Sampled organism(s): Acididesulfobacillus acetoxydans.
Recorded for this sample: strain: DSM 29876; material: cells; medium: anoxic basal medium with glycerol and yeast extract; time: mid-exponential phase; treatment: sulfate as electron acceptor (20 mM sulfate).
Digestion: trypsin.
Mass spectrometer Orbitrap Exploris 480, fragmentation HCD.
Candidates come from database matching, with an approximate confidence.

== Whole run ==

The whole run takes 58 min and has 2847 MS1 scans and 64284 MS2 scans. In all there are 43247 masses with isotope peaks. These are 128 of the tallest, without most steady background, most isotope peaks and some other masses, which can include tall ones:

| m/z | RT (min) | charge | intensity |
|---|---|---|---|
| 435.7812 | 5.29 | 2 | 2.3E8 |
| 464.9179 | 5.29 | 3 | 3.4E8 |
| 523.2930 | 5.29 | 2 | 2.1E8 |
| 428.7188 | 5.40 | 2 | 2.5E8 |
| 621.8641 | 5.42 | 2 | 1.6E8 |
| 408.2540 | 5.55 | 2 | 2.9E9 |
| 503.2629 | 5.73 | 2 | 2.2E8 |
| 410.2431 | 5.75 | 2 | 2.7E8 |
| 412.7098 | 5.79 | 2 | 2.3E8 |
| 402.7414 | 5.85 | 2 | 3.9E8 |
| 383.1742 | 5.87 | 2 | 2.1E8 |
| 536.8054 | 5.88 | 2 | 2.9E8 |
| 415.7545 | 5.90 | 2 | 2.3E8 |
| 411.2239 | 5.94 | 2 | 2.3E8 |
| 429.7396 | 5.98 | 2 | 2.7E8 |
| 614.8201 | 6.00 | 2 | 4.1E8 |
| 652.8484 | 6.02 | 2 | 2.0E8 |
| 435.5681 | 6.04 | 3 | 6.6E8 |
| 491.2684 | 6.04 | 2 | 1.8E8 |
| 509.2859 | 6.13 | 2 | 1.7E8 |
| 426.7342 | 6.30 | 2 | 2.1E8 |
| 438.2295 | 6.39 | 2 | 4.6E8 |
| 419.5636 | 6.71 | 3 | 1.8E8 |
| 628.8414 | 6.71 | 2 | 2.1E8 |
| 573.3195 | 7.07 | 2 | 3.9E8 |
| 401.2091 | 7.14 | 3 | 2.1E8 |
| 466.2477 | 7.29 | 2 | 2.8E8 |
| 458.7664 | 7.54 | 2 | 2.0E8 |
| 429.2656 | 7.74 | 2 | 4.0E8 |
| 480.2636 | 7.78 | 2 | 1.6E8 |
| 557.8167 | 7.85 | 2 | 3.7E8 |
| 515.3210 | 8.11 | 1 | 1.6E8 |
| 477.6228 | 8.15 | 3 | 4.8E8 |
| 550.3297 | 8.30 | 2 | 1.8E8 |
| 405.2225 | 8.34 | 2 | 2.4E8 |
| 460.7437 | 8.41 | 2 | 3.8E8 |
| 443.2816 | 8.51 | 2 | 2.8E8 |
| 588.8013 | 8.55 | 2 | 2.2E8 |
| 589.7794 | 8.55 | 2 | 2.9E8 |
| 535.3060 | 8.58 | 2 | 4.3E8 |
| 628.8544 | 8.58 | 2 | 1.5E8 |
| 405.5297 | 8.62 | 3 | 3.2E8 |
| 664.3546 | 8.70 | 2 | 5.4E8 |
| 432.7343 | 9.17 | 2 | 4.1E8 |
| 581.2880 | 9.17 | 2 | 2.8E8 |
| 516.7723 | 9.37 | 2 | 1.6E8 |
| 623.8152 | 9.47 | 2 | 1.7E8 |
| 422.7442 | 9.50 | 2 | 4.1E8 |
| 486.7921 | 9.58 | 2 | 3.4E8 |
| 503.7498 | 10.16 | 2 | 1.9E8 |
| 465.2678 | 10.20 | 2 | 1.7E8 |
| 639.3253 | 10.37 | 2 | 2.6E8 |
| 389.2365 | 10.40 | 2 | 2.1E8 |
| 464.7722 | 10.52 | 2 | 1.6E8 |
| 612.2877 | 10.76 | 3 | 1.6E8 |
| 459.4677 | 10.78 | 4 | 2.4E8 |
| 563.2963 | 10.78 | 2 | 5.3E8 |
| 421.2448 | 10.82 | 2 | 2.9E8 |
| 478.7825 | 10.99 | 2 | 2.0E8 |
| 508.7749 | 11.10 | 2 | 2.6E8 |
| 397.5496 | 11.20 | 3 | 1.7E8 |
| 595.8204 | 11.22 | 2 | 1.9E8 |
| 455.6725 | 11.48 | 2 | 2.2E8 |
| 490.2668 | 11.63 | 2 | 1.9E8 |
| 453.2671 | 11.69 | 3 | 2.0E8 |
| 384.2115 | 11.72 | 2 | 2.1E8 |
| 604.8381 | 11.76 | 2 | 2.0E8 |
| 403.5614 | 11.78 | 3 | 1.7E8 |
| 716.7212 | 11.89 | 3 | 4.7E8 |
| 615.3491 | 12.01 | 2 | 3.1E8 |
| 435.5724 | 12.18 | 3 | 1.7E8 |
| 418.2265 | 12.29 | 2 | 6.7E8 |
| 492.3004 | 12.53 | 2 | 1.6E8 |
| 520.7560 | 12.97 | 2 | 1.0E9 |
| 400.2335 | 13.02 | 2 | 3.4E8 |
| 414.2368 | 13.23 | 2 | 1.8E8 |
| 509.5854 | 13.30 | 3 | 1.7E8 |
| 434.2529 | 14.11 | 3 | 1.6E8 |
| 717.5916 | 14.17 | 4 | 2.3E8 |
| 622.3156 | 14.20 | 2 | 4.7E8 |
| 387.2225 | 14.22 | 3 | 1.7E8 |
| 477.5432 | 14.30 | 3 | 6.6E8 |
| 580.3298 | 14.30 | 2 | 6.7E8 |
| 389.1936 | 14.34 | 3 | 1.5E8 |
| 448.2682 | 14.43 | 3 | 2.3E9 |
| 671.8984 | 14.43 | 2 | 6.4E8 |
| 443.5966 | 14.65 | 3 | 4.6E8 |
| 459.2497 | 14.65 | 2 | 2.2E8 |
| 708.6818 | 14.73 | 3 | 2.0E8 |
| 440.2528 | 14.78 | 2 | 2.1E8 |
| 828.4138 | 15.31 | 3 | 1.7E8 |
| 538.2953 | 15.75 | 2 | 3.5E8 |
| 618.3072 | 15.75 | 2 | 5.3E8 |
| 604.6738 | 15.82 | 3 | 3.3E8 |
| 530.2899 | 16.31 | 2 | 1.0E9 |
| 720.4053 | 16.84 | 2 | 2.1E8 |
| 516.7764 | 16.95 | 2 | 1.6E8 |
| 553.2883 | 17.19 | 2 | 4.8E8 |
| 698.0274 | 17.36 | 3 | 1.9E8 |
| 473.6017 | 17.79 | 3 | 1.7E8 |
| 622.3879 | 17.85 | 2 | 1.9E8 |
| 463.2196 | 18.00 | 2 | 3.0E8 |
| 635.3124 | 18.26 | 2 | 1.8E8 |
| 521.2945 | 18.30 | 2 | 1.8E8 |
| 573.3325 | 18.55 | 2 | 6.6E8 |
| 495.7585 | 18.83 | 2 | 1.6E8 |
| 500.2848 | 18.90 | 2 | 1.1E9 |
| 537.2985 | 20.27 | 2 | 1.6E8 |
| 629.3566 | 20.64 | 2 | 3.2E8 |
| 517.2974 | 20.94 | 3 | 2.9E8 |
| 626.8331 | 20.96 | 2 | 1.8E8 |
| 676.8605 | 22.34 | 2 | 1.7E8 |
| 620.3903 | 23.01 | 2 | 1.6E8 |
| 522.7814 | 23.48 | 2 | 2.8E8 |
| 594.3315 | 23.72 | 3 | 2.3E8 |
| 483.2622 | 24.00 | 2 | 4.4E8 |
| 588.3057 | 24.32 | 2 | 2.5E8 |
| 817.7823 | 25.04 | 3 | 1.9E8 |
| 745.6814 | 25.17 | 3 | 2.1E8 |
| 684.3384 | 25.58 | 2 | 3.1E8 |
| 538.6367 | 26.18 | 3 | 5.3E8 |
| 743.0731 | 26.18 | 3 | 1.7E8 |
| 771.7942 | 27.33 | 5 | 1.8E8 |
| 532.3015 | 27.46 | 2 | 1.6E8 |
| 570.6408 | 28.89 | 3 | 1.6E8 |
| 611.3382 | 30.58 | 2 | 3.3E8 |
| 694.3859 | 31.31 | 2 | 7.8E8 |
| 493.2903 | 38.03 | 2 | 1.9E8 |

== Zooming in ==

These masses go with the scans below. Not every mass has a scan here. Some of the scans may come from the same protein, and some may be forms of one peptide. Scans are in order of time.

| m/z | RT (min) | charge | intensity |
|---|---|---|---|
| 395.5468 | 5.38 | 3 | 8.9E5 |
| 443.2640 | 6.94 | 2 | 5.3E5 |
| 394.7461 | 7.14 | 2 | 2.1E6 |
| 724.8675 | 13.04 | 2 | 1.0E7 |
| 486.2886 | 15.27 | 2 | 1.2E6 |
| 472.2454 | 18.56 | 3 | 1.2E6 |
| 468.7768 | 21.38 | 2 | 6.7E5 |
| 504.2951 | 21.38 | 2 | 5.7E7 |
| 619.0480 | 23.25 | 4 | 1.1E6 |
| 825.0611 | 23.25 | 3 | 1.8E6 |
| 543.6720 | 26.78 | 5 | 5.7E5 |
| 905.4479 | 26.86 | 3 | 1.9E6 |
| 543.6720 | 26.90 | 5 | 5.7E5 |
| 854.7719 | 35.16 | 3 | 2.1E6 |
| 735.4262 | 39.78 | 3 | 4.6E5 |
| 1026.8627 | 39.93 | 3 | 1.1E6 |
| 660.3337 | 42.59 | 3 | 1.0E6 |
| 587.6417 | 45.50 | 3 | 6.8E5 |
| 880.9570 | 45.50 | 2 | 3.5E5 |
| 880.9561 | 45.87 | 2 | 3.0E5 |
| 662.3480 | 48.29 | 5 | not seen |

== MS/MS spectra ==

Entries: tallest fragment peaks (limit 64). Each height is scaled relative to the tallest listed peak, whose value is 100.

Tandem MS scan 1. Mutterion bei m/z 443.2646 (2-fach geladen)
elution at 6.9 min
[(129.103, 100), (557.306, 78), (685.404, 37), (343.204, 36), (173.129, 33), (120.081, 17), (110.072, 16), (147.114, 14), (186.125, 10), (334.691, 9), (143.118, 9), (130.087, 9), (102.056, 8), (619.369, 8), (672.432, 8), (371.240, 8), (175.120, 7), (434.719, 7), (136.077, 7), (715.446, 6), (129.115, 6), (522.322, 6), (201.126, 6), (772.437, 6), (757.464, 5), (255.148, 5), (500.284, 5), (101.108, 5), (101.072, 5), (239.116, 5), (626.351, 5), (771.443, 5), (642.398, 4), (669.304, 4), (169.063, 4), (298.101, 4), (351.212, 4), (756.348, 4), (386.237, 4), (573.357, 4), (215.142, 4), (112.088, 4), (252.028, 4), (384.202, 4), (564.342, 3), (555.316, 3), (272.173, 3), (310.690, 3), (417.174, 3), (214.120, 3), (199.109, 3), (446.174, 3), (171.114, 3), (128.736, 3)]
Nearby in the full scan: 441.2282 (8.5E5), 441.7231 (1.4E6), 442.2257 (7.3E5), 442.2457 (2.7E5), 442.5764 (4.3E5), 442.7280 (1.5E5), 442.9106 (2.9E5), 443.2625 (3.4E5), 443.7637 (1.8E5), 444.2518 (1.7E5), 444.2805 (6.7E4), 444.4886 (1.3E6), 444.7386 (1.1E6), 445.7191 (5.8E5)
Peptide call: SLKGEVPR (prob. 99%)
Explained peaks: y5 = 557.306, y6 = 685.404, y6(2+) = 343.204, a2 = 173.129, int KG = 186.125, y6-NH3(2+) = 334.691, imm. E = 102.056, y3 = 371.240, y1 = 175.120, imm. R = 129.115, b2 = 201.126, y2-NH3 = 255.148, y4 = 500.284, imm. K = 101.108, b4 = 386.237, imm. R-NH3 = 112.088, y2 = 272.173

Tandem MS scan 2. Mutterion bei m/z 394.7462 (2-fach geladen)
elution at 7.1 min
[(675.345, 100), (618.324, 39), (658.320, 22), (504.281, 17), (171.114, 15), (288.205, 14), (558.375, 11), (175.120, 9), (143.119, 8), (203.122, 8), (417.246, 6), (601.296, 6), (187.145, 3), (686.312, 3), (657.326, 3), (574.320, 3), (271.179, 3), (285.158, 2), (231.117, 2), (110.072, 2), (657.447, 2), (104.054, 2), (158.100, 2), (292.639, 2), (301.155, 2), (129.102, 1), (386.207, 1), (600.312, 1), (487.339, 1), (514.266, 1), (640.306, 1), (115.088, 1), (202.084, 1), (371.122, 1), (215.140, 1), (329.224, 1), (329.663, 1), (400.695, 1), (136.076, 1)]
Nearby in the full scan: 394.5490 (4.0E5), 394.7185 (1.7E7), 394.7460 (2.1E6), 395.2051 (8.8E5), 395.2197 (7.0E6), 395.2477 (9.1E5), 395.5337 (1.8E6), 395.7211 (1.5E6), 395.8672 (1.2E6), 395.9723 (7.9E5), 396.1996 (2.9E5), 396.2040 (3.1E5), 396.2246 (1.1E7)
Peptide call: MVAALKR (prob. 80%); MVAAKLR (prob. 5%)
Two adjacent residues could be the other way round.
Explained peaks for the leading candidate: y5 = 558.375, y1 = 175.120, a2 = 203.122, y5-NH3(2+) = 271.179, b2 = 231.117, y6 = 657.447, imm. M = 104.054, y4 = 487.339, y6(2+) = 329.224
Further peaks fit a co-eluting peptide: LGNSEIR (2+, m/z 394.72): b2 = 171.114, b3 = 285.158, y2 = 288.205, y3 = 417.246, y4 = 504.281, y5 = 618.324, y6 = 675.345

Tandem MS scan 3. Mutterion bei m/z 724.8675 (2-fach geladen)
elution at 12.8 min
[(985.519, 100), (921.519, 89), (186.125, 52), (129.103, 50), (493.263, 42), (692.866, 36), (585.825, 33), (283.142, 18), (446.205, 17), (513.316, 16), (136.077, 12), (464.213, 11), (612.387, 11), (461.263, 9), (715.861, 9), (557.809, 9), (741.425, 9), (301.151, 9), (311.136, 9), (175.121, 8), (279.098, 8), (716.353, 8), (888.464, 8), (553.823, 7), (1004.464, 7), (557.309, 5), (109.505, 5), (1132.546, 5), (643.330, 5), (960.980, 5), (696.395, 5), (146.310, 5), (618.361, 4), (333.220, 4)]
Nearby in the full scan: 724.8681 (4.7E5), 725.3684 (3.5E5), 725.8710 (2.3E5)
Peptide call: YDGKPM[Oxidation]EVGPLAR (prob. 99%)
Explained peaks: y9 = 985.519, y9-CH4SO = 921.519, int GK = 186.125, y9(2+) = 493.263, prec-CH4SO(2+) = 692.866, y11(2+) = 585.825, b4-H2O = 446.205, y5 = 513.316, imm. Y = 136.077, b4 = 464.213, y6 = 612.387, y9-CH4SO(2+) = 461.263, prec-H2O(2+) = 715.861, y7 = 741.425, int DGK = 301.151, y1 = 175.121, b2 = 279.098, prec-NH3(2+) = 716.353, y8 = 888.464, y11-CH4SO(2+) = 553.823, y10(2+) = 557.309, y12(2+) = 643.330

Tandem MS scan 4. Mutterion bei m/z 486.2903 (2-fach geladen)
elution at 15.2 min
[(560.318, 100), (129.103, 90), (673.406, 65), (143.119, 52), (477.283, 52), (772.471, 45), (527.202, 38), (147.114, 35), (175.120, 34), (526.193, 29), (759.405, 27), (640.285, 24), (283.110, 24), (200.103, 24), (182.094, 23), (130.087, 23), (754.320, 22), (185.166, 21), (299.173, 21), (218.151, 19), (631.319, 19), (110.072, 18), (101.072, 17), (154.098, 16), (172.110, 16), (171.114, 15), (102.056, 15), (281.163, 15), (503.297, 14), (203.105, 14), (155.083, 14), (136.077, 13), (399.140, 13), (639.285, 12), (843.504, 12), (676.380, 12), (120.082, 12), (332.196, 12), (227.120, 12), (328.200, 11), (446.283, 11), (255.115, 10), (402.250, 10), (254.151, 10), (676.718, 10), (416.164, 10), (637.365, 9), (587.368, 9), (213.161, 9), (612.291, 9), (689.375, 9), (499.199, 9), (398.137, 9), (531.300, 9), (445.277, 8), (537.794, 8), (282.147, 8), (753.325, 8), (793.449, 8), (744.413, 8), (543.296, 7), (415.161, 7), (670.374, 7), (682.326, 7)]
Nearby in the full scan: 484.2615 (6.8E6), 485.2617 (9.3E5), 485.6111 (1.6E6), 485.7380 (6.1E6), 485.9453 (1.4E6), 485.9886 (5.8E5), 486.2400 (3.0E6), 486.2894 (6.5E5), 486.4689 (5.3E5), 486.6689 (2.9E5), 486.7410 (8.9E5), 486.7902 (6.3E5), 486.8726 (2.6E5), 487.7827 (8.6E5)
Peptide call: QAVLGTLNR (prob. 99%)
Explained peaks: y5 = 560.318, y6 = 673.406, prec-H2O(2+) = 477.283, y7 = 772.471, y1 = 175.120, b2 = 200.103, b2-H2O = 182.094, b3 = 299.173, a1 = 101.072, a2 = 172.110, b3-H2O = 281.163, y4 = 503.297, y8 = 843.504, y6-H2O(2+) = 328.200, y3 = 402.250, b3-NH3 = 282.147, y5-NH3 = 543.296

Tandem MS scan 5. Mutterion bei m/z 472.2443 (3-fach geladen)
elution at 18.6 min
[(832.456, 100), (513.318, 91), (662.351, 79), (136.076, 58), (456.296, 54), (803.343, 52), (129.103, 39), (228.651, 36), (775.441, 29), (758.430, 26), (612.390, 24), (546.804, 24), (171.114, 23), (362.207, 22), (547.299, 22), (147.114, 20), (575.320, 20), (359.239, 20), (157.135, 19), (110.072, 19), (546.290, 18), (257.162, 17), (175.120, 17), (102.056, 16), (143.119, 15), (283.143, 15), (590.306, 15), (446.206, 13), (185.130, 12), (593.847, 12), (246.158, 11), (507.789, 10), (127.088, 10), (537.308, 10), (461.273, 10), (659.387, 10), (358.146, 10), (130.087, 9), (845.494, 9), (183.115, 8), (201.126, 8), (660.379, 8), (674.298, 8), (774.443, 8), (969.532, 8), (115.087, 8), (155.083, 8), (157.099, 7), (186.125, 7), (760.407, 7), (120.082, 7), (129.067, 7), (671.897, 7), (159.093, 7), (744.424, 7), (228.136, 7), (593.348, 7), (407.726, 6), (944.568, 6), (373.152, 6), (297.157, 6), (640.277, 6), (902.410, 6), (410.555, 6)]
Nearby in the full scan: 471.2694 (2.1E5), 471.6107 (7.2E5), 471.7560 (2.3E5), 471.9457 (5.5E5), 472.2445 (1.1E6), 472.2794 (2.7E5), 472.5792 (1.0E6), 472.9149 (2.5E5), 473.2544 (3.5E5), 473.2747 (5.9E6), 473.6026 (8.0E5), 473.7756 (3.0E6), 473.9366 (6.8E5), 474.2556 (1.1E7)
Against scan 3, this peptide measures about 34.01 Da lighter. Shared peaks include scan 3's y1, y5 and y6.
Peptide call: YD[Dehydrated]GKPMEVGPLAR (prob. 85%)
Explained peaks: y5 = 513.318, imm. Y = 136.076, y4 = 456.296, b7 = 803.343, y4(2+) = 228.651, y6 = 612.390, y7-H2O(2+) = 362.207, y3 = 359.239, y5(2+) = 257.162, y1 = 175.120, imm. E = 102.056, int D[Dehydrated]GK = 283.143, b4 = 446.206, y2 = 246.158, int PME = 358.146, b6 = 674.298, y9 = 969.532, b8 = 902.410

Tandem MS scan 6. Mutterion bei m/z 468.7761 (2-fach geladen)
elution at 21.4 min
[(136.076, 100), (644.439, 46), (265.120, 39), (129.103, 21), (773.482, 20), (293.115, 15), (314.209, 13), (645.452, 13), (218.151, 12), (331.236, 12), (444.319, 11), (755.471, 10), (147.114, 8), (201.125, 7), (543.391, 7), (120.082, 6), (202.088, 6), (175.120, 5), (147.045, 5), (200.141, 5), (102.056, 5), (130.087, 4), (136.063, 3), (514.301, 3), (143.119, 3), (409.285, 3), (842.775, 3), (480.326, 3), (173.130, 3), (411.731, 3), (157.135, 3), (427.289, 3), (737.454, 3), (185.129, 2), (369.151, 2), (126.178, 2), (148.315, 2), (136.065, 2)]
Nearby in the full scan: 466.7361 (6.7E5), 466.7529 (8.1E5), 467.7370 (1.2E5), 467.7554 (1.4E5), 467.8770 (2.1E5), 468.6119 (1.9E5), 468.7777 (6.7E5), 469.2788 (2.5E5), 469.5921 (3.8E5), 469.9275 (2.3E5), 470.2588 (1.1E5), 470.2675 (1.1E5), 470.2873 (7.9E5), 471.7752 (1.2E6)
Peptide call: YETVLLAK (prob. 99%)
Explained peaks: imm. Y = 136.076, y6 = 644.439, a2 = 265.120, y1-H2O = 129.103, y7 = 773.482, b2 = 293.115, y3-NH3 = 314.209, y2 = 218.151, y3 = 331.236, y4 = 444.319, y7-H2O = 755.471, y1 = 147.114, y2-NH3 = 201.125, y5 = 543.391, y2-H2O = 200.141, imm. E = 102.056, y1-NH3 = 130.087, int LA-CO = 157.135, y4-NH3 = 427.289, int LA = 185.129

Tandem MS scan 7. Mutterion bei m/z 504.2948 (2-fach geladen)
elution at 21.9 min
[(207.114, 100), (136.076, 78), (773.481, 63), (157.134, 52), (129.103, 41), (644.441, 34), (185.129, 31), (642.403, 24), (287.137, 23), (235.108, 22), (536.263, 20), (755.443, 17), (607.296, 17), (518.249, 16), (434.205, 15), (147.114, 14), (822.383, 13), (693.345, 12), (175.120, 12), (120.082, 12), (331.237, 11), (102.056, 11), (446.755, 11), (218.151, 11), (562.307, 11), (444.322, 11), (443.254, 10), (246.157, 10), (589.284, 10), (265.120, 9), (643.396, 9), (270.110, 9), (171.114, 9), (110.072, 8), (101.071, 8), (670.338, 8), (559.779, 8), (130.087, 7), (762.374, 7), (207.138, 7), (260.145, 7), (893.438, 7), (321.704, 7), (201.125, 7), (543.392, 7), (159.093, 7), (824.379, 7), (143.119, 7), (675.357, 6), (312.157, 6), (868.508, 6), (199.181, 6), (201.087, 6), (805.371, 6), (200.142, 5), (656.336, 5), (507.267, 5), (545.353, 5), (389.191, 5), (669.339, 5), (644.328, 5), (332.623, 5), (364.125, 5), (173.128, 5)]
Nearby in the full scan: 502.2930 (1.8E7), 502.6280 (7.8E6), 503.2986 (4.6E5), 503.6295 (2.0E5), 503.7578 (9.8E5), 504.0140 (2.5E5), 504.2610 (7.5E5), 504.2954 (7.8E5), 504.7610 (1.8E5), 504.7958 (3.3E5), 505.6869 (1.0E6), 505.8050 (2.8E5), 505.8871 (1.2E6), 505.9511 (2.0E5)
Against scan 6, the neutral mass is about 71.04 Da heavier. The two peak together, so the shorter may have broken off the longer in the ion source. The peaks in common include that scan's y1, y2, y3, y4, y5, y6 and y7.
Peptide call: AYETVLLAK (prob. 99%)
Explained peaks: a2 = 207.114, imm. Y = 136.076, y7 = 773.481, y1-H2O = 129.103, y6 = 644.441, b2 = 235.108, y1 = 147.114, y3 = 331.237, imm. E = 102.056, y2 = 218.151, y4 = 444.322, int ETVL = 443.254, y1-NH3 = 130.087, y2-NH3 = 201.125, y5 = 543.392, y2-H2O = 200.142
Further peaks fit a co-eluting peptide: LAEMKFPNG (2+, m/z 503.76): b2 = 185.129, y3 = 287.137, y4 = 434.205, y5 = 562.307, y6 = 693.345, y7 = 822.383

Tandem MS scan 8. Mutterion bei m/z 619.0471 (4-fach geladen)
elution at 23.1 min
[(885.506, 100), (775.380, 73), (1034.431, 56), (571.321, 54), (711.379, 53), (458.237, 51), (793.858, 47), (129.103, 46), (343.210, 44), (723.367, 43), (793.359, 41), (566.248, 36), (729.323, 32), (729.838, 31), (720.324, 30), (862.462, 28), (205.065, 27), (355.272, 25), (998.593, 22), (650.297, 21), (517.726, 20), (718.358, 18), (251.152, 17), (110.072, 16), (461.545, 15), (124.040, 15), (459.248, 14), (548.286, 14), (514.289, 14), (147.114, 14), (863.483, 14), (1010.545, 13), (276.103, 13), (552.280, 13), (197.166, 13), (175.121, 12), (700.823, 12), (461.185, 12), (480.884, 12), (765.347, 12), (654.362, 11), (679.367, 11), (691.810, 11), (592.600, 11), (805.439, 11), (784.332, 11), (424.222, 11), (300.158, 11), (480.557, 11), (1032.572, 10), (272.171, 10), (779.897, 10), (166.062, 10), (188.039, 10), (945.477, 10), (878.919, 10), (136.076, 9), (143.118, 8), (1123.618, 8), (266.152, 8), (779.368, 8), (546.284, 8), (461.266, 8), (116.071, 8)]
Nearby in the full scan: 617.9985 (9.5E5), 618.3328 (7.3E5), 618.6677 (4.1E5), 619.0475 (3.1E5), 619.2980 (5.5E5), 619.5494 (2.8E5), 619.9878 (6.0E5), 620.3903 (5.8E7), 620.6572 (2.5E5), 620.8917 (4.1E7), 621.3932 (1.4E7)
Peptide call: IHDTEHWDPPATGAGIGM[Oxidation]IDAPR (prob. 99%)
Explained peaks: y7 = 775.380, b8 = 1034.431, y5 = 571.321, y7-CH4SO = 711.379, y4 = 458.237, b15(2+) M+1 = 793.858, y3 = 343.210, b15(2+) = 793.359, b9(2+) = 566.248, b13(2+) = 729.323, b13-H2O(2+) = 720.324, int GM[Oxidation] = 205.065, b11(2+) = 650.297, b8(2+) = 517.726, y6 = 718.358, b2 = 251.152, imm. H = 110.072, y1 = 175.121, b12(2+) = 700.823, y6-CH4SO = 654.362, b12-H2O(2+) = 691.810, int PPATG = 424.222, int IDA = 300.158, y2 = 272.171, y9 = 945.477, int PPA = 266.152

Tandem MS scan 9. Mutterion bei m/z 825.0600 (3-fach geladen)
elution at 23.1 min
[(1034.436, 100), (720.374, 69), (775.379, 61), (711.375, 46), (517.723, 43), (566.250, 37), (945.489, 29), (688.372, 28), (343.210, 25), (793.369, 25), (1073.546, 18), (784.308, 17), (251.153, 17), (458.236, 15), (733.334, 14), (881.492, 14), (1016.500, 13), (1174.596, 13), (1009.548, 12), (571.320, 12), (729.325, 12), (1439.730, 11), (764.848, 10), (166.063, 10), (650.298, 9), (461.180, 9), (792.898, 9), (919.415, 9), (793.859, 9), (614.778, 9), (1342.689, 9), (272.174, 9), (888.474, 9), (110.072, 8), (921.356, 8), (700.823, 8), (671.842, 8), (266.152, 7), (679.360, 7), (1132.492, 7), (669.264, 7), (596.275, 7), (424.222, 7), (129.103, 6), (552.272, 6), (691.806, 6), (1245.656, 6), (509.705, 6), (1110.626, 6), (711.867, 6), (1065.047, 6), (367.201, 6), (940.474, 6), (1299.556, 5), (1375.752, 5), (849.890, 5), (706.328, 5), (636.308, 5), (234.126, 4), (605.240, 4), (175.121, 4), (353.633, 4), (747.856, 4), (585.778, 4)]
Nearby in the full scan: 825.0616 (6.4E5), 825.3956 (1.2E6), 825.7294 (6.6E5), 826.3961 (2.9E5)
Same neutral mass as scan 8, in a different charge state and at about the same time. Recurring here: that scan's b15(2+), y1, y2, y3, y4, y5, y7 and y9.
Peptide call: IHDTEHWDPPATGAGIGM[Oxidation]IDAPR (prob. 99%)
Explained peaks: b8 = 1034.436, y15(2+) = 720.374, y7 = 775.379, y15-H2O(2+) = 711.375, b8(2+) = 517.723, b9(2+) = 566.250, y9 = 945.489, y15-CH4SO(2+) = 688.372, y3 = 343.210, b15(2+) = 793.369, y11 = 1073.546, b2 = 251.153, y4 = 458.236, b6 = 733.334, y9-CH4SO = 881.492, y10 = 1016.500, y12 = 1174.596, y11-CH4SO = 1009.548, y5 = 571.320, b13(2+) = 729.325, y15 = 1439.730, b14(2+) = 764.848, b11(2+) = 650.298, b7 = 919.415, b10(2+) = 614.778, y14 = 1342.689, y2 = 272.174, y8 = 888.474, imm. H = 110.072, b12(2+) = 700.823, y14(2+) = 671.842, int PPA = 266.152, b5 = 596.275, int PPATG = 424.222, b12-H2O(2+) = 691.806, y13 = 1245.656, y15-NH3(2+) = 711.867, int PPAT = 367.201, b11 = 1299.556, b16(2+) = 849.890, y1 = 175.121

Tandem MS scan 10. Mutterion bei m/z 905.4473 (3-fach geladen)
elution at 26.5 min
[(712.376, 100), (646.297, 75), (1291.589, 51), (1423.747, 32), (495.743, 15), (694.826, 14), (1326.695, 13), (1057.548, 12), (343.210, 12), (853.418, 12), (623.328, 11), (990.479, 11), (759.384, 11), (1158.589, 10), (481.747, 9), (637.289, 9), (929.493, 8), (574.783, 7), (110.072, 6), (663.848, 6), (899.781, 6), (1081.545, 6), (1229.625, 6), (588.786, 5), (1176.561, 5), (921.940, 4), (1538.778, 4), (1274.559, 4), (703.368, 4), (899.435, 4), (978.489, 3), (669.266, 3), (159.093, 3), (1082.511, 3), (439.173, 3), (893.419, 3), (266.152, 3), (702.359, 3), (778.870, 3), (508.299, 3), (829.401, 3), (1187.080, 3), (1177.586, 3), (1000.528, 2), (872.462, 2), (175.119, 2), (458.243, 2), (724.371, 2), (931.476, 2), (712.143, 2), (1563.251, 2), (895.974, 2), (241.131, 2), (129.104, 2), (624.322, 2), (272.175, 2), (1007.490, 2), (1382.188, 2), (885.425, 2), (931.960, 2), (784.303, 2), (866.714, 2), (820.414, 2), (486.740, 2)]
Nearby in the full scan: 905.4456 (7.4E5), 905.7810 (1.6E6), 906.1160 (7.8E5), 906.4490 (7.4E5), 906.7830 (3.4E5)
Compared with scan 8, this peptide measures about 241.16 Da heavier. Recurring here: that scan's y1, y2, y3 and y4.
Peptide call: TRIHDTEHWDPPATGAGIGMIDAPR (prob. 99%)
Explained peaks: y15(2+) = 712.376, b10(2+) = 646.297, b10 = 1291.589, y15 = 1423.747, b8(2+) = 495.743, b11(2+) = 694.826, y14 = 1326.695, y11 = 1057.548, y3 = 343.210, b7 = 853.418, b5 = 623.328, b8 = 990.479, y7 = 759.384, y12 = 1158.589, b10-H2O(2+) = 637.289, y9 = 929.493, imm. H = 110.072, y14(2+) = 663.848, prec-NH3(3+) = 899.781, y13 = 1229.625, b9(2+) = 588.786, b9 = 1176.561, b17(2+) = 921.940, y16 = 1538.778, b10-NH3 = 1274.559, y15-H2O(2+) = 703.368, prec-H2O(3+) = 899.435, b18(2+) = 978.489, imm. W = 159.093, int HWD = 439.173, b16(2+) = 893.419, int PPA = 266.152, y6 = 702.359, b13(2+) = 778.870, b4 = 508.299, b14(2+) = 829.401, y10 = 1000.528, y8 = 872.462, y1 = 175.119, y4 = 458.243, b6 = 724.371, b2-NH3 = 241.131, y2 = 272.175, b8-H2O(2+) = 486.740

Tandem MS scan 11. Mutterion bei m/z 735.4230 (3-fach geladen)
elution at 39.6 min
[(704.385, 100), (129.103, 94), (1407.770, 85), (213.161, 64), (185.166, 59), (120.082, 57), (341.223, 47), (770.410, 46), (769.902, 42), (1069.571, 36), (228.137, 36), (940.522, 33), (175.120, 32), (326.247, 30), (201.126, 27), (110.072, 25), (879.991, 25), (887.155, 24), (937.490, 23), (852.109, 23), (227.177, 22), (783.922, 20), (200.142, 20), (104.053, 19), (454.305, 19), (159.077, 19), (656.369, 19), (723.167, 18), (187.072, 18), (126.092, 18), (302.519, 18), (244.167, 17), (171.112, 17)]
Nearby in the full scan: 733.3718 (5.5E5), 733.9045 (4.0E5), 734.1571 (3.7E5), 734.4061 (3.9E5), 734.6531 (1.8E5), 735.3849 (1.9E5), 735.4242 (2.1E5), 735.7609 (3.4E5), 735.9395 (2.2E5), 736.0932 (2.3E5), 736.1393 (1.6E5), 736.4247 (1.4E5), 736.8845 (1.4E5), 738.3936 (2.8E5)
Peptide call: LVILNLMPAK[Acetyl]EATETHLLR (prob. 90%)
Explained peaks: y12(2+) = 704.385, y12 = 1407.770, b2 = 213.161, a2 = 185.166, int ILN = 341.223, y13(2+) M+1 = 770.410, y13(2+) = 769.902, y9 = 1069.571, int LN = 228.137, y8 = 940.522, y1 = 175.120, b3 = 326.247, imm. H = 110.072, int IL = 227.177, int LN-CO = 200.142, imm. M = 104.053, int ILNL = 454.305, imm. K(ac)-NH3 = 126.092

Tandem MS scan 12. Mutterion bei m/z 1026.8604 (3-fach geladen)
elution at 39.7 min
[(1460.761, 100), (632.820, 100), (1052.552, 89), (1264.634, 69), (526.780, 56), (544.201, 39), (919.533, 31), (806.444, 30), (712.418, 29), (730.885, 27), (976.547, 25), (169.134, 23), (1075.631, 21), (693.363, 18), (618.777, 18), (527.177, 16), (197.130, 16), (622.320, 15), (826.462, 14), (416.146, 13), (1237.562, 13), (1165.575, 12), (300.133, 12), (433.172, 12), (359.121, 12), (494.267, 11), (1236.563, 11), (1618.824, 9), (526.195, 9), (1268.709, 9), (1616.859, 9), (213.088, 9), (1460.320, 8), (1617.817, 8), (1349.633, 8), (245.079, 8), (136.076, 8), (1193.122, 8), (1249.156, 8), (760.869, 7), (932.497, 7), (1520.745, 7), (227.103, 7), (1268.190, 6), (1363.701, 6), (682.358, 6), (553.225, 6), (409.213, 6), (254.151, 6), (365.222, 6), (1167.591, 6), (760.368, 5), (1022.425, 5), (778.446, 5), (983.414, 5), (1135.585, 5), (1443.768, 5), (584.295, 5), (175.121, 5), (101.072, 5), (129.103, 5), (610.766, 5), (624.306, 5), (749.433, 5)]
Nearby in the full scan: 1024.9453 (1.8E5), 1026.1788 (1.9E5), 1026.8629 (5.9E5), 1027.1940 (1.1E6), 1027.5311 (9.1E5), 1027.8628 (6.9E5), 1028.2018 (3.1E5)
Peptide call: DENGQPGPLEQALIGVPVPDPENPNNIVR (prob. 99%)
Explained peaks: y13 = 1460.761, y11(2+) = 632.820, y9 = 1052.552, y11 = 1264.634, y9(2+) = 526.780, b5 = 544.201, y6 = 712.418, y13(2+) = 730.885, int VP-CO = 169.134, b5-NH3 = 527.177, int VP = 197.130, y7 = 826.462, b4 = 416.146, b12 M+1 = 1237.562, int NGQ = 300.133, b3 = 359.121, int PGPLE = 494.267, b12 = 1236.563, b16 = 1618.824, b5-H2O = 526.195, y15 = 1616.859, int PD = 213.088, b13 = 1349.633, b2 = 245.079, int PE = 227.103, y24(2+) = 1268.190, y12 = 1363.701, y12(2+) = 682.358, int PVPD = 409.213, int GVP = 254.151, int PGPL = 365.222, y10 = 1167.591, y10(2+) = 584.295, y1 = 175.121, imm. Q = 101.072, y11-NH3(2+) = 624.306

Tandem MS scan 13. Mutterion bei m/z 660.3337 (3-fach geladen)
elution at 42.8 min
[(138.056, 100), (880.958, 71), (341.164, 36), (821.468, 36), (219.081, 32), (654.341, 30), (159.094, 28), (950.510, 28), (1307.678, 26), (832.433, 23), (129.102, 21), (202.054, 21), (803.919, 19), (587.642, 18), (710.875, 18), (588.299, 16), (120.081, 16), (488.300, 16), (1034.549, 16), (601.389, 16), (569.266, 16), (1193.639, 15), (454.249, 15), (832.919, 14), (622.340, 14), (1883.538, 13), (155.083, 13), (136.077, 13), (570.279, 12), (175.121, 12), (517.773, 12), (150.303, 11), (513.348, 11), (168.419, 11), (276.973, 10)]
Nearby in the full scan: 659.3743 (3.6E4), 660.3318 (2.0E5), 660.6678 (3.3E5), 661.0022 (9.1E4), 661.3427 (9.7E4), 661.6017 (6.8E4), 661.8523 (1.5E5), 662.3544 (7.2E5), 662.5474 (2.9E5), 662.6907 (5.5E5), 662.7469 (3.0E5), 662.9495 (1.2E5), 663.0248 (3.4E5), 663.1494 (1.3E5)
Peptide call: AM[Oxidation]PGWLDELEGYIKQGR (prob. 99%)
Explained peaks: y15(2+) = 880.958, int PGW = 341.164, y7 = 821.468, b2 = 219.081, y11(2+) = 654.341, imm. W = 159.094, y8 = 950.510, y11 = 1307.678, y14(2+) = 832.433, y13(2+) = 803.919, y15(3+) = 587.642, y12(2+) = 710.875, y10-NH3(2+) = 588.299, y4 = 488.300, y5 = 601.389, int PGWL = 454.249, b2-CH4SO = 155.083, imm. Y = 136.077, y1 = 175.121

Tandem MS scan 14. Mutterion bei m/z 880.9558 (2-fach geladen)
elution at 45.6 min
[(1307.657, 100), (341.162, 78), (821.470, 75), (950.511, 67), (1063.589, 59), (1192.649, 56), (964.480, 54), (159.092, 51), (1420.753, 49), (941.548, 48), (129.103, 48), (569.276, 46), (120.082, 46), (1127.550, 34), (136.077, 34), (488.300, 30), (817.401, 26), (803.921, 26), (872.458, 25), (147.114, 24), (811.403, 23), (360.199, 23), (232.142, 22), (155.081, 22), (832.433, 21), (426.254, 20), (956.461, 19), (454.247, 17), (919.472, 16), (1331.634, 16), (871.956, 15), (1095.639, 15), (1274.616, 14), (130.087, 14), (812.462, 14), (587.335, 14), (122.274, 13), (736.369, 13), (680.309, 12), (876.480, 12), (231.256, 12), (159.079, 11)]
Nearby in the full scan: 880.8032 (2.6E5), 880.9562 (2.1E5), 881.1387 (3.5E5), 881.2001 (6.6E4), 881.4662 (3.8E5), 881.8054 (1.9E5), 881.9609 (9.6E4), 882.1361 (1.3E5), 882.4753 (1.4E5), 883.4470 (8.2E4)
Compared with scan 13, this peptide measures about 218.08 Da lighter. Recurring here: that scan's y4, y7, y8, y11, y13(2+) and y14(2+).
Peptide call: PGWLDELEGYIKQGR (prob. 99%)
Explained peaks: y11 = 1307.657, b3 = 341.162, y7 = 821.470, y8 = 950.511, y9 = 1063.589, y10 = 1192.649, imm. W = 159.092, y12 = 1420.753, b5 = 569.276, imm. Y = 136.077, y4 = 488.300, y13(2+) = 803.921, prec-NH3(2+) = 872.458, b7 = 811.403, y3 = 360.199, y2 = 232.142, b2 = 155.081, y14(2+) = 832.433, a4 = 426.254, b4 = 454.247, prec-H2O(2+) = 871.956, b6-H2O = 680.309

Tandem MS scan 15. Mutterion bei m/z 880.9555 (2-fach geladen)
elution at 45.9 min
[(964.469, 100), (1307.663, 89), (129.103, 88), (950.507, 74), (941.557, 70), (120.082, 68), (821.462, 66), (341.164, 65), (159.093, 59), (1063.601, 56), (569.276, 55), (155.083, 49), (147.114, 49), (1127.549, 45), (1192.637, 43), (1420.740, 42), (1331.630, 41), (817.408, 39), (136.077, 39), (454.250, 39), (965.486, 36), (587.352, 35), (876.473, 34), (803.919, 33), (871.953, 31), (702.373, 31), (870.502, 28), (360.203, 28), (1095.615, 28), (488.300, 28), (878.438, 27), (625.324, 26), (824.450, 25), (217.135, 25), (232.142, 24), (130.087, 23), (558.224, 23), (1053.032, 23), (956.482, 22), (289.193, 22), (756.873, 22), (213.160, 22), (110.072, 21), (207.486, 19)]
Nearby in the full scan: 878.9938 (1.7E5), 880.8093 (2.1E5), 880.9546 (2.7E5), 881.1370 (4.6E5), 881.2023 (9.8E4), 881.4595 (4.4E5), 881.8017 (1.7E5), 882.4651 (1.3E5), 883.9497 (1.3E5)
Same precursor as scan 14 and at about the same time. Recurring here: scan 14's y4, y7, y8, y9, y10, y11, y12 and y13(2+).
Peptide call: PGWLDELEGYIKQGR (prob. 99%)
Explained peaks: y11 = 1307.663, y8 = 950.507, y7 = 821.462, b3 = 341.164, imm. W = 159.093, y9 = 1063.601, b5 = 569.276, b2 = 155.083, y10 = 1192.637, y12 = 1420.740, imm. Y = 136.077, b4 = 454.250, y13(2+) = 803.919, prec-H2O(2+) = 871.953, y12-NH3(2+) = 702.373, y3 = 360.203, y4 = 488.300, y2 = 232.142, b13-NH3(2+) = 756.873

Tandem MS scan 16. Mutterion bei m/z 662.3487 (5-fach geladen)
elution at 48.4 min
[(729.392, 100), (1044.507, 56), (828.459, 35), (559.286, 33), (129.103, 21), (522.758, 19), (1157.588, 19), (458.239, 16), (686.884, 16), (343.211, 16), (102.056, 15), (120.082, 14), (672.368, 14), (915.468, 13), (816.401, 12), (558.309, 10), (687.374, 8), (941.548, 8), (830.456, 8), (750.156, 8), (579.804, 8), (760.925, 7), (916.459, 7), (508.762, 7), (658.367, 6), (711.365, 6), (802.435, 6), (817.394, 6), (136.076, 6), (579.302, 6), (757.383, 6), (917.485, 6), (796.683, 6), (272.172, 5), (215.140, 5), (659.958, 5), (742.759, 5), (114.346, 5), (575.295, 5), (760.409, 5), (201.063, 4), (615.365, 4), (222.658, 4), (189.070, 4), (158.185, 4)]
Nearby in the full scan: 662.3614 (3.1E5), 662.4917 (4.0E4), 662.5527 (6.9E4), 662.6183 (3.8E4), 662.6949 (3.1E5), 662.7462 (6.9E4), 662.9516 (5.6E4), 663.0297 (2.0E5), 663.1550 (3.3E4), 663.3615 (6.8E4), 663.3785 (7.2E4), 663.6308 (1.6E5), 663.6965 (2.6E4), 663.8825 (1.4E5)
Peptide call: no reliable match

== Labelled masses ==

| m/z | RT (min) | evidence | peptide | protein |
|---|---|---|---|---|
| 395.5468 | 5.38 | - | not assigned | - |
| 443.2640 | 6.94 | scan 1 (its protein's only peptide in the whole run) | SLKGEVPR | Magnesium chelatase/cobaltochelatase (A0A8S0WA82) (rests on one peptide) |
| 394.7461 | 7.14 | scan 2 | MVAALKR (uncertain) | Ferredoxin hydrogenase (A0A8S0VY21), if the peptide is right |
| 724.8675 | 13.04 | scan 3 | YDGKPM[Oxidation]EVGPLAR | Ferredoxin hydrogenase (A0A8S0WWC6) |
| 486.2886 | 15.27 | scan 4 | QAVLGTLNR | Ferredoxin (A0A8S0W3F2) |
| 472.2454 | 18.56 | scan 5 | YD[Dehydrated]GKPMEVGPLAR | Ferredoxin hydrogenase (A0A8S0WWC6) |
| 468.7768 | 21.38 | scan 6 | YETVLLAK | Ferredoxin hydrogenase (A0A8S0WWC6) |
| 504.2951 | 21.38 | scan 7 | AYETVLLAK | Ferredoxin hydrogenase (A0A8S0WWC6) |
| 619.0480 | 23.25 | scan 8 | IHDTEHWDPPATGAGIGM[Oxidation]IDAPR | Ferredoxin hydrogenase (A0A8S0WWC6) |
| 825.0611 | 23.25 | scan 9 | IHDTEHWDPPATGAGIGM[Oxidation]IDAPR | Ferredoxin hydrogenase (A0A8S0WWC6) |
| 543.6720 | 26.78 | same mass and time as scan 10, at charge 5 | TRIHDTEHWDPPATGAGIGMIDAPR | Ferredoxin hydrogenase (A0A8S0WWC6) |
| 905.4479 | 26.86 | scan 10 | TRIHDTEHWDPPATGAGIGMIDAPR | Ferredoxin hydrogenase (A0A8S0WWC6) |
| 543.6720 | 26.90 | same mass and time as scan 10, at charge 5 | TRIHDTEHWDPPATGAGIGMIDAPR | Ferredoxin hydrogenase (A0A8S0WWC6) |
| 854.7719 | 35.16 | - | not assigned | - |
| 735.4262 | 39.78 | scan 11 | LVILNLMPAK[Acetyl]EATETHLLR | metAA |
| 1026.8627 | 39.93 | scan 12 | DENGQPGPLEQALIGVPVPDPENPNNIVR | Ferredoxin hydrogenase (A0A8S0WWC6) |
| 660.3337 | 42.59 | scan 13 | AM[Oxidation]PGWLDELEGYIKQGR | Ferredoxin hydrogenase (A0A8S0WWC6) |
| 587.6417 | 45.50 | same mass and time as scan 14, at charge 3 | PGWLDELEGYIKQGR | Ferredoxin hydrogenase (A0A8S0WWC6) |
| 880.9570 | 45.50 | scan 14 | PGWLDELEGYIKQGR | Ferredoxin hydrogenase (A0A8S0WWC6) |
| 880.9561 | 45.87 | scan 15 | PGWLDELEGYIKQGR | Ferredoxin hydrogenase (A0A8S0WWC6) |
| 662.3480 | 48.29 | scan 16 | not assigned | - |

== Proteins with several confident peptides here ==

- Scans 3, 5, 6, 7, 8, 9, 10, 12, 13, 14 and 15: 8 peptides of Ferredoxin hydrogenase (DEACI_0833, A0A8S0WWC6). These scans cover residues 339-351, 381-431 and 462-490 of its 519 residues.